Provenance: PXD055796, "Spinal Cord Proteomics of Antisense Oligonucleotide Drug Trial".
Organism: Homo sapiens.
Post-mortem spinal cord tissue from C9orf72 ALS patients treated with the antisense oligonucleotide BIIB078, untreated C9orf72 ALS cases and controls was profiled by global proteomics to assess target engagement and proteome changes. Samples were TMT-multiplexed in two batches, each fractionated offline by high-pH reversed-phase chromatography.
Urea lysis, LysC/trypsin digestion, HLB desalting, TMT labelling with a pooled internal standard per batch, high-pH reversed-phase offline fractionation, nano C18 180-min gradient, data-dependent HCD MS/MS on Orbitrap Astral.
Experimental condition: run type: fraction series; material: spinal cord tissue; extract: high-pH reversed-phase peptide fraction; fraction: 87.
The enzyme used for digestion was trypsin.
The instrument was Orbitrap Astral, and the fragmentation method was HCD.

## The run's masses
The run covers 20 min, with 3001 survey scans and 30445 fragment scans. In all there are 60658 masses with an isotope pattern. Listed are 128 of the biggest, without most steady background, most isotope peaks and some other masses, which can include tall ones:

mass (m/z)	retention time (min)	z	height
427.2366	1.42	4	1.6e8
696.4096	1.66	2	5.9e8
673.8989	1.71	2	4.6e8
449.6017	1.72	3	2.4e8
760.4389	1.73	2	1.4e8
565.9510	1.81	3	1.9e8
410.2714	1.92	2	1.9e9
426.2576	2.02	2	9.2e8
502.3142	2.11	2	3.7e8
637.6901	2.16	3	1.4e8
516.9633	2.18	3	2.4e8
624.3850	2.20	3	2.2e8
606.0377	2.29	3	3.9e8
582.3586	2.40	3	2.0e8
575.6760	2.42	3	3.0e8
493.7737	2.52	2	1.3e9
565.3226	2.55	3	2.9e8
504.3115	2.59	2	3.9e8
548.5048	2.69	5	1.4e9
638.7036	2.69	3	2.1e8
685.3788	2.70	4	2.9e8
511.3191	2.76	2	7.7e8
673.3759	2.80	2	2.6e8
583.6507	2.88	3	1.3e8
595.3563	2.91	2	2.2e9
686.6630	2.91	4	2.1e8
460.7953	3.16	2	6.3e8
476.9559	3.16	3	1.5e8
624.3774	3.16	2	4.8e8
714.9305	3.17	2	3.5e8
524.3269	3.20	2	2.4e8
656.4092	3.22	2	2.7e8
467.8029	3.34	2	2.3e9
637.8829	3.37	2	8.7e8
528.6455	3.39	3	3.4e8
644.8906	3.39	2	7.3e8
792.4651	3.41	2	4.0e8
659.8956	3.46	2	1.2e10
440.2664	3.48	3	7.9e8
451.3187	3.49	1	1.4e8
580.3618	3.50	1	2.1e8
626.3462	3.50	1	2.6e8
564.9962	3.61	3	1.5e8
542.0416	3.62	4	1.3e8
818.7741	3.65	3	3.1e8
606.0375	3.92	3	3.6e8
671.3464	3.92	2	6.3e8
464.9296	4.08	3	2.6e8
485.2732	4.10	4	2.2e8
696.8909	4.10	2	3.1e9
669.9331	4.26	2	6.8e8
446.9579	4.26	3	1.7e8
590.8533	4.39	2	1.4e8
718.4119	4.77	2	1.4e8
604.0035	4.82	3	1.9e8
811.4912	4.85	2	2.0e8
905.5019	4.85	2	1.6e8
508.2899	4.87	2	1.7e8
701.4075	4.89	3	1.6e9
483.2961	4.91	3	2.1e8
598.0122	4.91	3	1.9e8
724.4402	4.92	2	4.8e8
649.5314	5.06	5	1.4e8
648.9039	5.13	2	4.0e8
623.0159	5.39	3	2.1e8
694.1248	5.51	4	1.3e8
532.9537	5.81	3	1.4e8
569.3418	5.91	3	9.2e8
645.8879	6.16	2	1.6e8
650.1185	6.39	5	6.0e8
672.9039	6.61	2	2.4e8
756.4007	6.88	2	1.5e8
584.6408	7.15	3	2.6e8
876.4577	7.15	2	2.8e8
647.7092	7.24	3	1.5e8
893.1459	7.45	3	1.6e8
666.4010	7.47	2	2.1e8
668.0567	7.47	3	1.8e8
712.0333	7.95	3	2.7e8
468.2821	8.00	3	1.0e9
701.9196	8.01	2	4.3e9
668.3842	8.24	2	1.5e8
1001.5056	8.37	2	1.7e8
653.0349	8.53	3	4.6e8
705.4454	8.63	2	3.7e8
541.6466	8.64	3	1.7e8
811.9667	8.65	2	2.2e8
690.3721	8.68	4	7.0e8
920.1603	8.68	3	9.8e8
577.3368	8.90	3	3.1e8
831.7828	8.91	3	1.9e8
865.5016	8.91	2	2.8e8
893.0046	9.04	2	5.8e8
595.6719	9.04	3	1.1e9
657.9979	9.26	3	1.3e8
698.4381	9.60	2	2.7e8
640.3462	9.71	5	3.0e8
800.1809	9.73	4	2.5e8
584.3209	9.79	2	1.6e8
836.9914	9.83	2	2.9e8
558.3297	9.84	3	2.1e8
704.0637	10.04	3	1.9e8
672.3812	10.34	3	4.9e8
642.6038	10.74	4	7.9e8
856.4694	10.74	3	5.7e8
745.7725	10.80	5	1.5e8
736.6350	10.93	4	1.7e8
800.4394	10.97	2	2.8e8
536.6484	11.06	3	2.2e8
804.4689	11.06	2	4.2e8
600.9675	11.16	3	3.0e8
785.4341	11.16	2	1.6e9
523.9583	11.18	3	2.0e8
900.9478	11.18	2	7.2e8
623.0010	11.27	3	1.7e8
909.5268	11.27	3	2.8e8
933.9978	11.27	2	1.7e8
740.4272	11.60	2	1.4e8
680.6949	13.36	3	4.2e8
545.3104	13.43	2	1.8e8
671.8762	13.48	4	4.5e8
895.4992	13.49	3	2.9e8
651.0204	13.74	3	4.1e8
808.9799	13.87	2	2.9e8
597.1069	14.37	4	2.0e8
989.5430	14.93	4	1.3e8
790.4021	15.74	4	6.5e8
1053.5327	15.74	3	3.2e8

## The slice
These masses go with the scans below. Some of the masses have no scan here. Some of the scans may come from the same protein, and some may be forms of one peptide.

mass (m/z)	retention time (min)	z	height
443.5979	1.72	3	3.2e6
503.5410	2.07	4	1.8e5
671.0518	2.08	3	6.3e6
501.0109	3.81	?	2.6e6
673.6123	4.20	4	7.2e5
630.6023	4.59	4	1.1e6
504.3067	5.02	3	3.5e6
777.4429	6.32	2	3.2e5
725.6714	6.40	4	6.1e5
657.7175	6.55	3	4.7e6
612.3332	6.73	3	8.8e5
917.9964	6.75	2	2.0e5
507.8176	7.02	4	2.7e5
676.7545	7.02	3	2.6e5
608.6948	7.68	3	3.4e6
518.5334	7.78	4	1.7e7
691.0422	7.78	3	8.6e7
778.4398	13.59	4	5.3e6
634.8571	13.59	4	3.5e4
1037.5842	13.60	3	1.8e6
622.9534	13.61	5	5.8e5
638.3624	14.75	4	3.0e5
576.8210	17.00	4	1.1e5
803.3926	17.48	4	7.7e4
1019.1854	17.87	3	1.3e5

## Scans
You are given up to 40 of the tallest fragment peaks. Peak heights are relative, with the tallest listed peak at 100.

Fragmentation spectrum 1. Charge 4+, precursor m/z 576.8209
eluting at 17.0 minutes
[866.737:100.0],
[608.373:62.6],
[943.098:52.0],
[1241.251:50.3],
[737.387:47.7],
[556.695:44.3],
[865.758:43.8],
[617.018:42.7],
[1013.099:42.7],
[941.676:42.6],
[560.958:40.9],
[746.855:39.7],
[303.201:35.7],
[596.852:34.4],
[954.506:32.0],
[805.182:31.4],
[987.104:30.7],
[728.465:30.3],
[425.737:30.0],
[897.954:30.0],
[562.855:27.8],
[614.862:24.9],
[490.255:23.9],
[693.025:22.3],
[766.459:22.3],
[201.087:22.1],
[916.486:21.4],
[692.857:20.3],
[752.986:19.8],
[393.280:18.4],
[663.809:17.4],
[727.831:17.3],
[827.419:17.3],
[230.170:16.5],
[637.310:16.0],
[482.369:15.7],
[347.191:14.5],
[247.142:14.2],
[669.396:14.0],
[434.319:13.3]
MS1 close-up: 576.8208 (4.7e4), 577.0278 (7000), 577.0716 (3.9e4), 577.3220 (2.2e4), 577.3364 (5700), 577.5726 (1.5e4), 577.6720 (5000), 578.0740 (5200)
Ions assigned:
737.387 → b_4
Candidate: [TMTpro]-ADM[Oxidation]VIEAVFEDLSLK[TMTpro] (uncertain)
Source protein: Trifunctional enzyme subunit alpha, mitochondrial (HADHA, P40939), if the peptide is right

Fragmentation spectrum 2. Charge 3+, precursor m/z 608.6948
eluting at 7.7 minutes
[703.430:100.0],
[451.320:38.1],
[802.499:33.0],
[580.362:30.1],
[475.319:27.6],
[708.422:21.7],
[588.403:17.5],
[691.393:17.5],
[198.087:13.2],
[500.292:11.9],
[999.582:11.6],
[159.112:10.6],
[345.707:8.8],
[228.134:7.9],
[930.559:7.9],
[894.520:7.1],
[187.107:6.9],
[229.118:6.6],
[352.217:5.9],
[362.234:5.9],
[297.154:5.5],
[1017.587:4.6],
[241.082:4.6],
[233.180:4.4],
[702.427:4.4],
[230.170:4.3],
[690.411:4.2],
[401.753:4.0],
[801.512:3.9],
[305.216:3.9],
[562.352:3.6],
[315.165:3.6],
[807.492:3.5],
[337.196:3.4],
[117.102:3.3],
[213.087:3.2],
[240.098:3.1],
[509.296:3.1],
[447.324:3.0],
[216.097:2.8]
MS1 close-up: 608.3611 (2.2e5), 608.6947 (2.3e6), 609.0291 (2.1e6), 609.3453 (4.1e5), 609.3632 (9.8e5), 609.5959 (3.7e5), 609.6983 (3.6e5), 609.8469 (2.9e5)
Ions assigned:
451.320 → y_1 +K[TMTpro]
580.362 → y_2 +E
708.422 → y_3 +Q
807.492 → y_4 +V
894.520 → y_5 +S
362.234 → b_1 +[TMTpro]-G
475.319 → b_2 +I
588.403 → b_3 +L
703.430 → b_4 +D
802.499 → b_5 +V
930.559 → b_6 +Q
1017.587 → b_7 +S
562.352 → y_2-H2O
690.411 → y_3-H2O
691.393 → y_3-NH3
345.707 → y_3-H2O^2+
999.582 → b_7-H2O
447.324 → a_2
159.112 → int(SV-CO)
187.107 → int(SV)
198.087 → int(QS-H2O)
216.097 → int(QS)
228.134 → int(VQ)
229.118 → int(LD)
297.154 → int(VQS-H2O)
315.165 → int(VQS)
305.216 → tag ion
Candidate: [TMTpro]-GILDVQSVQEK[TMTpro] (secure)
Source protein: Small VCP/p97-interacting protein (SVIP, Q8NHG7)

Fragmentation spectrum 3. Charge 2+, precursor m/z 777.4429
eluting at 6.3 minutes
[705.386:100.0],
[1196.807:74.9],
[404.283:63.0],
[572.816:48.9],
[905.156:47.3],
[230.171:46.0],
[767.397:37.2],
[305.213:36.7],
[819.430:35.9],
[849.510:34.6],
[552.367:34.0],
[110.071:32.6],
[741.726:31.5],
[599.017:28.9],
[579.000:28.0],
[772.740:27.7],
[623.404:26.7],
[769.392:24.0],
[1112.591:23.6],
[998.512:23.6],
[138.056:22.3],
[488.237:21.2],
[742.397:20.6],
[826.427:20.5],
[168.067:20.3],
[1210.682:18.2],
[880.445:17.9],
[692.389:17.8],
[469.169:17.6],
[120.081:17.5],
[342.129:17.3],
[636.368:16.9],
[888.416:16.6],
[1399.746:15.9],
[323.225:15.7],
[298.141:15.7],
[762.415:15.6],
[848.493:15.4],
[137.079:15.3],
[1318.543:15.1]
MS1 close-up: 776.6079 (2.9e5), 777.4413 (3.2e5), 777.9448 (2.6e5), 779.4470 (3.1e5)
Ions assigned:
552.367 → y_2 +TK[TMTpro]
623.404 → y_3 +A
404.283 → b_1 +[TMTpro]-V
705.386 → b_3 +WD
298.141 → int(PEA)
342.129 → int(DPE)
305.213 → tag ion
Candidate: [TMTpro]-VWDPEATK[TMTpro] (probable)
Source protein: Dihydropyrimidinase-related protein 5 (DPYSL5, Q9BPU6)

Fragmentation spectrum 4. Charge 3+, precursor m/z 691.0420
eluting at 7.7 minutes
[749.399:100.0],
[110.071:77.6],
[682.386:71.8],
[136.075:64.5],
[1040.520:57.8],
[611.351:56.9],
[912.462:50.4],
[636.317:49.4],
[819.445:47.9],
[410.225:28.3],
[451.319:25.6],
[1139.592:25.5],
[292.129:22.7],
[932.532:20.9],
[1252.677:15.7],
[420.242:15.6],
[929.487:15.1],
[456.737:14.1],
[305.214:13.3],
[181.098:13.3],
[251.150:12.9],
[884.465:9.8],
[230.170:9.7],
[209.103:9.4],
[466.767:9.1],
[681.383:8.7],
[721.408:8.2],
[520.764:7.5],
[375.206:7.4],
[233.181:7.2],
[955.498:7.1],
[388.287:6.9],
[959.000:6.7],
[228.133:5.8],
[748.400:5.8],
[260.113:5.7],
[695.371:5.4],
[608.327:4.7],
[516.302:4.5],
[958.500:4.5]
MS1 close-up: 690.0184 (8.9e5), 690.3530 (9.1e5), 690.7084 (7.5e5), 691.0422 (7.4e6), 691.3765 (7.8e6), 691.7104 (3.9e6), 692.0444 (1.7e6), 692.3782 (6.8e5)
Ions assigned:
451.319 → y_1 +K[TMTpro]
611.351 → y_2 +C[Carbamidomethyl]
682.386 → y_3 +A
819.445 → y_4 +H
410.225 → y_4^2+
932.532 → y_5 +L
466.767 → y_5^2+
516.302 → y_6^2+ +V
420.242 → b_1 +[TMTpro]-D
636.317 → b_3 +SE
749.399 → b_4 +L
912.462 → b_5 +Y
1040.520 → b_6 +Q
1139.592 → b_7 +V
1252.677 → b_8 +L
695.371 → b_9^2+ +H
608.327 → a_3
721.408 → a_4
884.465 → a_5
209.103 → int(HA)
228.133 → int(QV)
251.150 → int(LH)
292.129 → int(YQ)
110.071 → imm. H
136.075 → imm. Y
305.214 → tag ion
Candidate: [TMTpro]-DSELYQVLHAC[Carbamidomethyl]K[TMTpro] (secure)
Source protein: Dihydropyrimidinase-related protein 5 (DPYSL5, Q9BPU6)

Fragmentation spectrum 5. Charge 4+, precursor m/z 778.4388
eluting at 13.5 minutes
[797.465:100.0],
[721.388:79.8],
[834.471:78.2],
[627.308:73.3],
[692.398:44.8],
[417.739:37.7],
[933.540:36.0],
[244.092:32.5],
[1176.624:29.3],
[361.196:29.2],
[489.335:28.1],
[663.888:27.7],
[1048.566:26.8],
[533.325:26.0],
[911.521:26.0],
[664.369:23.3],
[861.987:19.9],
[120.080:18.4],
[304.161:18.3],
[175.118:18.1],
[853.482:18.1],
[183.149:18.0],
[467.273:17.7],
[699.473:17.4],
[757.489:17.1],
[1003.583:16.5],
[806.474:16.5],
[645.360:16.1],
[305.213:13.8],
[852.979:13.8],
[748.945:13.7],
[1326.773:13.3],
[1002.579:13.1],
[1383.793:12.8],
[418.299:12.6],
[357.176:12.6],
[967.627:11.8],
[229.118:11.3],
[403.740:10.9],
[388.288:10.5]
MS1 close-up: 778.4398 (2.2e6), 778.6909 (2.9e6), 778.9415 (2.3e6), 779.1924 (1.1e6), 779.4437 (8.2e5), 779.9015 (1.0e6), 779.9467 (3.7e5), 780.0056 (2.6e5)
Ions assigned:
175.118 → y_1 +R
304.161 → y_2 +E
627.308 → y_5 +PPE
1326.773 → y_9
663.888 → y_9^2+
1383.793 → y_10 +G
692.398 → y_10^2+
748.945 → y_11^2+ +L
797.465 → y_12^2+ +P
861.987 → y_13^2+ +E
911.521 → y_14^2+ +V
533.325 → b_1 +[TMTpro]-K[Succinyl]
664.369 → b_2 +M
721.388 → b_3 +G
361.196 → b_3^2+
834.471 → b_4 +L
417.739 → b_4^2+
933.540 → b_5 +V
467.273 → b_5^2+
1048.566 → b_6 +D
1176.624 → b_7 +Q
645.360 → b_8^2+ +L
852.979 → y_13-H2O^2+
853.482 → y_13-NH3^2+
806.474 → a_4
229.118 → int(VE)
244.092 → int(DQ)
357.176 → int(DQL)
305.213 → tag ion
Candidate: [TMTpro]-K[Succinyl]MGLVDQLVEPLGPGLK[TMTpro]PPEER (probable)
Source protein: Trifunctional enzyme subunit alpha, mitochondrial (HADHA, P40939)

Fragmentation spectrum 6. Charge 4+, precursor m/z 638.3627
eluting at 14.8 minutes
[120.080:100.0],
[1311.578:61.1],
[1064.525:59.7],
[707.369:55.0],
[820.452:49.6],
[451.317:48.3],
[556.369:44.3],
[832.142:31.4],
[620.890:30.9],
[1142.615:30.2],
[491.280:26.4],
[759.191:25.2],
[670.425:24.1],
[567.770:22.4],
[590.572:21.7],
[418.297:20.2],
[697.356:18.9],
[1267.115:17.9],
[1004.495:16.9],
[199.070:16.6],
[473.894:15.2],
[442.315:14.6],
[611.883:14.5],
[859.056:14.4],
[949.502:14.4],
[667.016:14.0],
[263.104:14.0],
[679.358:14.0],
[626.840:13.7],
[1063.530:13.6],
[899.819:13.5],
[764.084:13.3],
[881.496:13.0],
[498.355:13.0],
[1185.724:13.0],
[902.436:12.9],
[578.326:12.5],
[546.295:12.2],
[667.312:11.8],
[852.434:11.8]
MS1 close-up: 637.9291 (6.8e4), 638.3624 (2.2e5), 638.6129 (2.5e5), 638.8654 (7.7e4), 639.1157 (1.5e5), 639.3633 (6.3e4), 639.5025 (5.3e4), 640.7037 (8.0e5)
Ions assigned:
451.317 → y_1 +K[TMTpro]
442.315 → y_2^2+ +K[TMTpro]
556.369 → y_4^2+ +DL
620.890 → y_5^2+ +E
670.425 → y_6^2+ +V
418.297 → b_1 +[TMTpro]-L
578.326 → b_2 +C[Carbamidomethyl]
707.369 → b_3 +E
820.452 → b_4 +L
949.502 → b_5 +E
1064.525 → b_6 +D
611.883 → y_5-H2O^2+
263.104 → int(DF)
120.080 → imm. F
Candidate: [TMTpro]-LC[Carbamidomethyl]ELEDFVEDLK[TMTpro]K[TMTpro] (secure)
Source protein: Sickle tail protein homolog (KIAA1217, Q5T5P2)

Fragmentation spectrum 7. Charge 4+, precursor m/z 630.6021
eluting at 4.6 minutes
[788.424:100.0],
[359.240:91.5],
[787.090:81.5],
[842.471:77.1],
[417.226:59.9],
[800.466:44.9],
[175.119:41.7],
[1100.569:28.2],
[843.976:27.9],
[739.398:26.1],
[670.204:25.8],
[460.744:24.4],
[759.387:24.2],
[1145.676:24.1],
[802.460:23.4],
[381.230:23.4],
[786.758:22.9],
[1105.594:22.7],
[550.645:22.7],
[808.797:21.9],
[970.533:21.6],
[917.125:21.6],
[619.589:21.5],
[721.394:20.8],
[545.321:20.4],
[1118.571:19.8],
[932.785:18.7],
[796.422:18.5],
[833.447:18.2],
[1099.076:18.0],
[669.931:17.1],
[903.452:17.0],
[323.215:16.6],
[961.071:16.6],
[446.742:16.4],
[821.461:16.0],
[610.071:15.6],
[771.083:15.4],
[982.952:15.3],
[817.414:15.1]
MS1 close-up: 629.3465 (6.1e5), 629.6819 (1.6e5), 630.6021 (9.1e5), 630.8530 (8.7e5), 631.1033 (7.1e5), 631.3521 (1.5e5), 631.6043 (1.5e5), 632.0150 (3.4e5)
Ions assigned:
175.119 → y_1 +R
359.240 → y_3 +AI
842.471 → y_8
800.466 → y_12^2+
843.976 → y_13^2+ +S
833.447 → b_4
417.226 → b_4^2+
460.744 → b_5^2+ +S
903.452 → b_5-NH3
Candidate: [TMTpro]-REQDSPPMK[TMTpro]PSALDAIR (probable)
Source protein: Reticulon-1 (RTN1, Q16799)

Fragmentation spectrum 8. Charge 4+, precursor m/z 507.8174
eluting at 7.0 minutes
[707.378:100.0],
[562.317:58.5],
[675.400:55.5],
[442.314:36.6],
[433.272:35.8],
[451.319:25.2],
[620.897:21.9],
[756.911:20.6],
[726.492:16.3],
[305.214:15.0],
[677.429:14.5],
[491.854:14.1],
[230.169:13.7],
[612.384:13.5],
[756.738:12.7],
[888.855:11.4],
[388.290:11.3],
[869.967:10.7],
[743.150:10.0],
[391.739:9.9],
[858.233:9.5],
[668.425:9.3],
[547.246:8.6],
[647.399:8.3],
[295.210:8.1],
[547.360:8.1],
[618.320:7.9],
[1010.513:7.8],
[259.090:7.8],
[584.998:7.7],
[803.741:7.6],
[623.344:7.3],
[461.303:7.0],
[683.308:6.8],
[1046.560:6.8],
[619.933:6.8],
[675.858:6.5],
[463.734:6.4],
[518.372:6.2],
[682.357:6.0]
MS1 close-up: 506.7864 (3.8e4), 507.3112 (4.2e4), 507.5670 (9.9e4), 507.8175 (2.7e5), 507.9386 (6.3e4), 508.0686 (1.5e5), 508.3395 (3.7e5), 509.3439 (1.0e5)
Ions assigned:
451.319 → y_1 +K[TMTpro]
442.314 → y_2^2+ +K[TMTpro]
295.210 → y_2^3+
491.854 → y_3^2+ +V
620.897 → y_5^2+ +EE
677.429 → y_6^2+ +L
433.272 → b_1 +[TMTpro]-Q
562.317 → b_2 +E
675.400 → b_3 +L
1046.560 → b_6 +LEE
547.360 → y_4-H2O^2+
612.384 → y_5-NH3^2+
668.425 → y_6-H2O^2+
647.399 → a_3
259.090 → int(EE)
305.214 → tag ion
Candidate: [TMTpro]-QELLEEVK[TMTpro]K[TMTpro] (secure)
Source protein: Vasodilator-stimulated phosphoprotein (VASP, P50552)

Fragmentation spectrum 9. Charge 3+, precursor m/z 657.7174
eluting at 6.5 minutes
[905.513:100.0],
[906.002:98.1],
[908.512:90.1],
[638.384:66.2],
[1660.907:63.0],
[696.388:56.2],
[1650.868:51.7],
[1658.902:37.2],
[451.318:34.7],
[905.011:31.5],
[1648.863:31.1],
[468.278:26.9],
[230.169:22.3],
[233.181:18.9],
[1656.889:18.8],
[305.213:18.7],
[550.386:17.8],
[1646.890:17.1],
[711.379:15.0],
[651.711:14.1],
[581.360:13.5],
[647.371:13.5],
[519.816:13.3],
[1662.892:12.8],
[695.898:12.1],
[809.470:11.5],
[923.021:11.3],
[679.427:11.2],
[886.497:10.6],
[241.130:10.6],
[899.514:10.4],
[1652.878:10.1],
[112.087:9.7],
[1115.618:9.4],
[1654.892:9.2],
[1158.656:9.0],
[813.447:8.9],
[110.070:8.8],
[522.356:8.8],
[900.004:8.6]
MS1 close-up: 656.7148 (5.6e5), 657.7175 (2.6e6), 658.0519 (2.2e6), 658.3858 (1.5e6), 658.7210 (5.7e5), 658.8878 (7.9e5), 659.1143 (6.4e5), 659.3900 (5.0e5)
Ions assigned:
451.318 → y_1 +K[TMTpro]
550.386 → y_2 +V
679.427 → y_3 +E
905.513 → y_5 +PE
638.384 → y_8^2+ +ITR
695.898 → y_9^2+ +D
468.278 → b_1 +[TMTpro]-Y
581.360 → b_2 +I
696.388 → b_3 +D
809.470 → b_4 +I
711.379 → b_9^2+
651.711 → p-H2O^3+
112.087 → imm. R-NH3
305.213 → tag ion
Candidate: [TMTpro]-YIDITRPEEVK[TMTpro] (secure)
Source protein: Reticulon-1 (RTN1, Q16799)

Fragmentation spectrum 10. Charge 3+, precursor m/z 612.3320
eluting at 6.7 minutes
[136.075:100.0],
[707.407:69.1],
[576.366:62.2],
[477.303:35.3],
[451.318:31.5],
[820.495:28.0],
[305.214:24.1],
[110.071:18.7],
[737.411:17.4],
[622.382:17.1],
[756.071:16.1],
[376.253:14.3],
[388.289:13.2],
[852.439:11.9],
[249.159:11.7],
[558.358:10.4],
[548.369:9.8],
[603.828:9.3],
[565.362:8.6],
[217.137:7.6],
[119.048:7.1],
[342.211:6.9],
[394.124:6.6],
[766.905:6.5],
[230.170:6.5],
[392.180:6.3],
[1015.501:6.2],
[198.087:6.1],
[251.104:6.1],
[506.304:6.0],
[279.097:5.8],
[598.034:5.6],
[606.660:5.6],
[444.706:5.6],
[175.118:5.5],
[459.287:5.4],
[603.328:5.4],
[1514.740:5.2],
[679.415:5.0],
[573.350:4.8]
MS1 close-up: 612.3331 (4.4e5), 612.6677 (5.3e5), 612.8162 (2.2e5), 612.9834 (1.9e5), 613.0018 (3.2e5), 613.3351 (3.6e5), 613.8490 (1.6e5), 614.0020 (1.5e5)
Ions assigned:
451.318 → y_1 +K[TMTpro]
565.362 → y_2 +N
622.382 → y_3 +G
737.411 → y_4 +D
852.439 → y_5 +D
1015.501 → y_6 +Y
376.253 → b_1 +[TMTpro]-A
477.303 → b_2 +T
576.366 → b_3 +V
707.407 → b_4 +M
820.495 → b_5 +L
459.287 → b_2-H2O
558.358 → b_3-H2O
548.369 → a_3
679.415 → a_4
606.660 → p-NH3^3+
251.104 → int(YD-CO)
279.097 → int(YD)
392.180 → int(LYD)
394.124 → int(YDD)
136.075 → imm. Y
305.214 → tag ion
Candidate: [TMTpro]-ATVMLYDDGNK[TMTpro] (secure)
Source protein: Vasodilator-stimulated phosphoprotein (VASP, P50552)

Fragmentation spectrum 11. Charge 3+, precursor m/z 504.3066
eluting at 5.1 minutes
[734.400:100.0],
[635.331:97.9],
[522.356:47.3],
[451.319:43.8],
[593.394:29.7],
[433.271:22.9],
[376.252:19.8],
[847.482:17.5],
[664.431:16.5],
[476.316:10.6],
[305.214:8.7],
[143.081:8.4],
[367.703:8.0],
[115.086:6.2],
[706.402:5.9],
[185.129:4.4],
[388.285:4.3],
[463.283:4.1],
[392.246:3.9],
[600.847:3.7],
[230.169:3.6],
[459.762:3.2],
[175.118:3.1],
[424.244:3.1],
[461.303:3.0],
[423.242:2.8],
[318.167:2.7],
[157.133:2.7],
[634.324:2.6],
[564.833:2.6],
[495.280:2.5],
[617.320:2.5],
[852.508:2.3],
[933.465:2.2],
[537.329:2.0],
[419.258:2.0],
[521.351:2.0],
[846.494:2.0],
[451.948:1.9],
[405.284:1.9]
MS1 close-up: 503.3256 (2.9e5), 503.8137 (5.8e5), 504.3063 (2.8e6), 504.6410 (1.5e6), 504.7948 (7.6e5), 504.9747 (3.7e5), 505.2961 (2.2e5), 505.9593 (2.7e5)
Ions assigned:
451.319 → y_1 +K[TMTpro]
522.356 → y_2 +A
593.394 → y_3 +A
664.431 → y_4 +A
392.246 → b_1 +[TMTpro]-S
463.283 → b_2 +A
635.331 → b_4 +GD
734.400 → b_5 +V
847.482 → b_6 +I
617.320 → b_4-H2O
706.402 → a_5
115.086 → int(AA-CO)
143.081 → int(AA)
157.133 → int(IA-CO)
185.129 → int(IA)
305.214 → tag ion
Candidate: [TMTpro]-SAGDVIAAAK[TMTpro] (secure)
Source protein: Dihydropyrimidinase-related protein 5 (DPYSL5, Q9BPU6)

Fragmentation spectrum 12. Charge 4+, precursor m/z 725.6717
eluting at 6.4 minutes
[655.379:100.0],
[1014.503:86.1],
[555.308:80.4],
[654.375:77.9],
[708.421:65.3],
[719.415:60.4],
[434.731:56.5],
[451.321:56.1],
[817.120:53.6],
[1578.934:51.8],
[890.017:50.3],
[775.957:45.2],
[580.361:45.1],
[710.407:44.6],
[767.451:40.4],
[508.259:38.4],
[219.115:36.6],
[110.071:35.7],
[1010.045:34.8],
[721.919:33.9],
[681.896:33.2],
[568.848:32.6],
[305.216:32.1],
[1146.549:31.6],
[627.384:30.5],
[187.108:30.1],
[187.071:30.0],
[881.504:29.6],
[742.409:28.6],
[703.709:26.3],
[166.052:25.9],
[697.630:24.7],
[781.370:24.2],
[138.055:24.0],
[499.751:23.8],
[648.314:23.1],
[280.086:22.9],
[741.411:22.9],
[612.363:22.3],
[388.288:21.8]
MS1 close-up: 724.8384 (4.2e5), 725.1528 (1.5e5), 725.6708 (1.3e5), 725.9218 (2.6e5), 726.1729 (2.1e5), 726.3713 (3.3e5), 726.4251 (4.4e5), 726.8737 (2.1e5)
Ions assigned:
451.321 → y_1 +K[TMTpro]
580.361 → y_2 +E
708.421 → y_3 +Q
568.848 → b_5^2+
612.363 → b_6^2+ +S
719.415 → b_8^2+ +R[Deamidated]G
775.957 → b_9^2+ +I
890.017 → b_11^2+ +LD
817.120 → b_17^3+
681.896 → b_7-H2O^2+
710.407 → b_8-H2O^2+
767.451 → b_9-NH3^2+
881.504 → b_11-NH3^2+
305.216 → tag ion
Candidate: [TMTpro]-QK[TMTpro]EAASR[Deamidated]GILDVQSVQEK[TMTpro] (outside chance)
Source protein: Small VCP/p97-interacting protein (SVIP, Q8NHG7), if the peptide is right

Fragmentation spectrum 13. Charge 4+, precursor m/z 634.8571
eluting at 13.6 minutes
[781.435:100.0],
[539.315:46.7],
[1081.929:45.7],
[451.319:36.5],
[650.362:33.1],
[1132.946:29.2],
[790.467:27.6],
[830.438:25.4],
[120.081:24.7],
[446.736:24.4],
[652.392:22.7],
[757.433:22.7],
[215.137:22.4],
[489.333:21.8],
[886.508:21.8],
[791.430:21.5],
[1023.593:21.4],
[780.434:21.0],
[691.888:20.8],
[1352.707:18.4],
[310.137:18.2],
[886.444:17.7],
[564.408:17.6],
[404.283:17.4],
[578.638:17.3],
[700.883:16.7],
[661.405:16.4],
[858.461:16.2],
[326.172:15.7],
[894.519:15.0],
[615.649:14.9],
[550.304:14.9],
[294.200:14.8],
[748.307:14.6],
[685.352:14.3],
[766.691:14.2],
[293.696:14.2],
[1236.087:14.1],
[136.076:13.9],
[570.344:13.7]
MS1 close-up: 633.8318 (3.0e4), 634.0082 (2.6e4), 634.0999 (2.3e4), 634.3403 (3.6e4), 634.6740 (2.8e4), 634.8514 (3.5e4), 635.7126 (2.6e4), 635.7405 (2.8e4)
Ions assigned:
451.319 → y_1 +K[TMTpro]
550.304 → y_6^2+
650.362 → y_8^2+ +LS
700.883 → y_9^2+ +T
757.433 → y_10^2+ +I
539.315 → b_2 +[TMTpro]-AY
652.392 → b_3 +L
781.435 → b_4 +E
894.519 → b_5 +L
691.888 → y_9-H2O^2+
136.076 → imm. Y
Candidate: [TMTpro]-AYLELEITLSQEQIQK[TMTpro], carrying a sodium ion in place of a proton (+21.982 Da) at an undetermined site (probable)
Source protein: Reticulon-1 (RTN1, Q16799)

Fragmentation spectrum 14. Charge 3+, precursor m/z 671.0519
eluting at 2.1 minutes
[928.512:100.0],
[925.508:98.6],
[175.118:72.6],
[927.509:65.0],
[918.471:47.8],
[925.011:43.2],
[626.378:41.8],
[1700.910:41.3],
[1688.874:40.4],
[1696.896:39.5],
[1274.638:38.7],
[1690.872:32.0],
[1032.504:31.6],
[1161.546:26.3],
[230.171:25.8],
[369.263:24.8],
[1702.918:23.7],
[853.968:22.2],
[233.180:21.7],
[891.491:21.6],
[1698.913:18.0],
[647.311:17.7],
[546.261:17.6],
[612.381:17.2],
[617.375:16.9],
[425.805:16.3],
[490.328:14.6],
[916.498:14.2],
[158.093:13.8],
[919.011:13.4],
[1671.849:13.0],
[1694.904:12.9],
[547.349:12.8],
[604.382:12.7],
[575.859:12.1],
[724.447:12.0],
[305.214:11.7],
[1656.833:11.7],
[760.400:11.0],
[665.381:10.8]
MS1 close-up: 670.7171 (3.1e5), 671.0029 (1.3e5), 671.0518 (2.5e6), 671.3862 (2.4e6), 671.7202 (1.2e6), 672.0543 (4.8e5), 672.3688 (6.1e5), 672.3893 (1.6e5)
Ions assigned:
175.118 → y_1 +R
546.261 → y_4 +QNE
647.311 → y_5 +T
760.400 → y_6 +I
918.471 → y_8 +GT
1032.504 → y_9 +N
1161.546 → y_10 +E
1274.638 → y_11 +L
369.263 → b_1^2+ +[TMTpro]-K[TMTpro]
425.805 → b_2^2+ +L
490.328 → b_3^2+ +E
547.349 → b_4^2+ +N
575.859 → b_5^2+ +G
626.378 → b_6^2+ +T
919.011 → b_11^2+
158.093 → y_1-NH3
617.375 → b_6-H2O^2+
724.447 → b_8-H2O^2+
665.381 → p-NH3^3+
305.214 → tag ion
Candidate: [TMTpro]-K[TMTpro]LENGTITQNER (secure)
Source protein: Inositol 1,4,5-trisphosphate-gated calcium channel ITPR2 (ITPR2, Q14571)

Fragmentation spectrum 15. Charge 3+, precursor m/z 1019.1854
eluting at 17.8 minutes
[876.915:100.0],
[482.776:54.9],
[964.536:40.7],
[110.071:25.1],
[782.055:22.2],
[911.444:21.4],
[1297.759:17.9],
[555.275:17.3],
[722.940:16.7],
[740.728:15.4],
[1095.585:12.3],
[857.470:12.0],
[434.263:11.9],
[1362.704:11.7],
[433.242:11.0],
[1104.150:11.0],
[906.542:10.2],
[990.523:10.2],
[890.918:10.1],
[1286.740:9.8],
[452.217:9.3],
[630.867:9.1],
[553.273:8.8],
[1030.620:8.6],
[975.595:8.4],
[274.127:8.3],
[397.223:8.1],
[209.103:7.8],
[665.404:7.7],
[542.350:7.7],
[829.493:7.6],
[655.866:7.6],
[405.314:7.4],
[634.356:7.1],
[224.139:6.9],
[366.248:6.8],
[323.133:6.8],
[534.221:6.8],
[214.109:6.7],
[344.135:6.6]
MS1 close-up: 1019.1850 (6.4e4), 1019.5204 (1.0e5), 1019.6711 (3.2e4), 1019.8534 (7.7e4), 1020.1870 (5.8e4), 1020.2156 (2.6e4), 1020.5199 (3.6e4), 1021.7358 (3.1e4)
Ions assigned:
665.404 → b_3 +[TMTpro]-FVN
964.536 → b_6 +EAV
1095.585 → b_7 +M
Candidate: [TMTpro]-FVNEAVMC[Carbamidomethyl]LQEGILATPAEGDIGAVF (uncertain)
Source protein: Trifunctional enzyme subunit alpha, mitochondrial (HADHA, P40939), if the peptide is right

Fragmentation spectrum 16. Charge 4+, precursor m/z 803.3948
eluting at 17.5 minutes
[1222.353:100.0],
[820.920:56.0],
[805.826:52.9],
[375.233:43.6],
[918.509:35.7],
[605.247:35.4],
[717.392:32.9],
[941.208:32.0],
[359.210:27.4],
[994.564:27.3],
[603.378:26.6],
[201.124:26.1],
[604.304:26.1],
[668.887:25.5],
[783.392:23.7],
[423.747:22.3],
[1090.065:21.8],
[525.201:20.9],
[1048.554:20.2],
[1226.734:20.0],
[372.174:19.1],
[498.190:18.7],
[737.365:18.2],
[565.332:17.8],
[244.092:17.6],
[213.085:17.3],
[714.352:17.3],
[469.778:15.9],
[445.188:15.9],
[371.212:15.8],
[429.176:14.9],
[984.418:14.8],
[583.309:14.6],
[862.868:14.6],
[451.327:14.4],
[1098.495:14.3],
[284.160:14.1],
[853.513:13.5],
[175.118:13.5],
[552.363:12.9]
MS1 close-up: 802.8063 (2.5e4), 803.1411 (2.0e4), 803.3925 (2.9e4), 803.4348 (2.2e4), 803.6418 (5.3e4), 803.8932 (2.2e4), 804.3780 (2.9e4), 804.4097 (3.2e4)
Ions assigned:
175.118 → y_1 +R
375.233 → y_3 +LS
604.304 → y_5 +ND
717.392 → y_6 +L
565.332 → y_10^2+
Candidate: [TMTpro]-ATEC[Carbamidomethyl]C[Carbamidomethyl]GNQAAGNDALQDVLSLLNDLSR as its M+1 isotope (uncertain)
Source protein: Probable E3 ubiquitin-protein ligase HECTD4 (HECTD4, Q9Y4D8), if the peptide is right

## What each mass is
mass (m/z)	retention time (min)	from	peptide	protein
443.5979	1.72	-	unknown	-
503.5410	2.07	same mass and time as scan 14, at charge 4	[TMTpro]-K[TMTpro]LENGTITQNER	ITPR2
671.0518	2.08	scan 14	[TMTpro]-K[TMTpro]LENGTITQNER	ITPR2
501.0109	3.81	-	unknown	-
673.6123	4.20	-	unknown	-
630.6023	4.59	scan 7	[TMTpro]-REQDSPPMK[TMTpro]PSALDAIR	RTN1
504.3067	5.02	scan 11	[TMTpro]-SAGDVIAAAK[TMTpro]	DPYSL5
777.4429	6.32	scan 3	[TMTpro]-VWDPEATK[TMTpro]	DPYSL5
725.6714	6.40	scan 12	[TMTpro]-QK[TMTpro]EAASR[Deamidated]GILDVQSVQEK[TMTpro] (only a guess)	SVIP, if the peptide is right
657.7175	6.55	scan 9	[TMTpro]-YIDITRPEEVK[TMTpro]	RTN1
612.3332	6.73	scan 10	[TMTpro]-ATVMLYDDGNK[TMTpro]	VASP
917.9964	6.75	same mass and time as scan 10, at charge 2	[TMTpro]-ATVMLYDDGNK[TMTpro]	VASP
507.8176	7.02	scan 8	[TMTpro]-QELLEEVK[TMTpro]K[TMTpro]	VASP
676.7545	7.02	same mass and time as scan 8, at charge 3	[TMTpro]-QELLEEVK[TMTpro]K[TMTpro]	VASP
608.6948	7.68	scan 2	[TMTpro]-GILDVQSVQEK[TMTpro]	SVIP
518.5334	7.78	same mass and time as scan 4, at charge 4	[TMTpro]-DSELYQVLHAC[Carbamidomethyl]K[TMTpro]	DPYSL5
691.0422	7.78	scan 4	[TMTpro]-DSELYQVLHAC[Carbamidomethyl]K[TMTpro]	DPYSL5
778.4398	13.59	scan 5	[TMTpro]-K[Succinyl]MGLVDQLVEPLGPGLK[TMTpro]PPEER	HADHA
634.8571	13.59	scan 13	[TMTpro]-AYLELEITLSQEQIQK[TMTpro], carrying a sodium ion in place of a proton (+21.982 Da) at an undetermined site	RTN1
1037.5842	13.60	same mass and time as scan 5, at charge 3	[TMTpro]-K[Succinyl]MGLVDQLVEPLGPGLK[TMTpro]PPEER	HADHA
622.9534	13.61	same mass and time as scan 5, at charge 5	[TMTpro]-K[Succinyl]MGLVDQLVEPLGPGLK[TMTpro]PPEER	HADHA
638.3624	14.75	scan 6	[TMTpro]-LC[Carbamidomethyl]ELEDFVEDLK[TMTpro]K[TMTpro]	KIAA1217
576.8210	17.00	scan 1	[TMTpro]-ADM[Oxidation]VIEAVFEDLSLK[TMTpro] (uncertain)	HADHA, if the peptide is right
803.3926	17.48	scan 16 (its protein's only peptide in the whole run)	[TMTpro]-ATEC[Carbamidomethyl]C[Carbamidomethyl]GNQAAGNDALQDVLSLLNDLSR as its M+1 isotope (uncertain)	HECTD4, if the peptide is right (rests on one peptide)
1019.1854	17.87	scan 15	[TMTpro]-FVNEAVMC[Carbamidomethyl]LQEGILATPAEGDIGAVF (uncertain)	HADHA, if the peptide is right

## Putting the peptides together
- Scans 3, 4 and 11: 3 peptides of Dihydropyrimidinase-related protein 5 (DPYSL5, Q9BPU6). These scans cover residues 171-182, 252-261 and 404-411 of its 564 residues.
- Scans 7, 9 and 13: 3 peptides of Reticulon-1 (RTN1, Q16799). These scans cover residues 196-206, 483-499 and 659-674 of its 776 residues.
- Scans 8 and 10: 2 peptides of Vasodilator-stimulated phosphoprotein (VASP, P50552). These scans cover residues 11-21 and 349-357 of its 380 residues.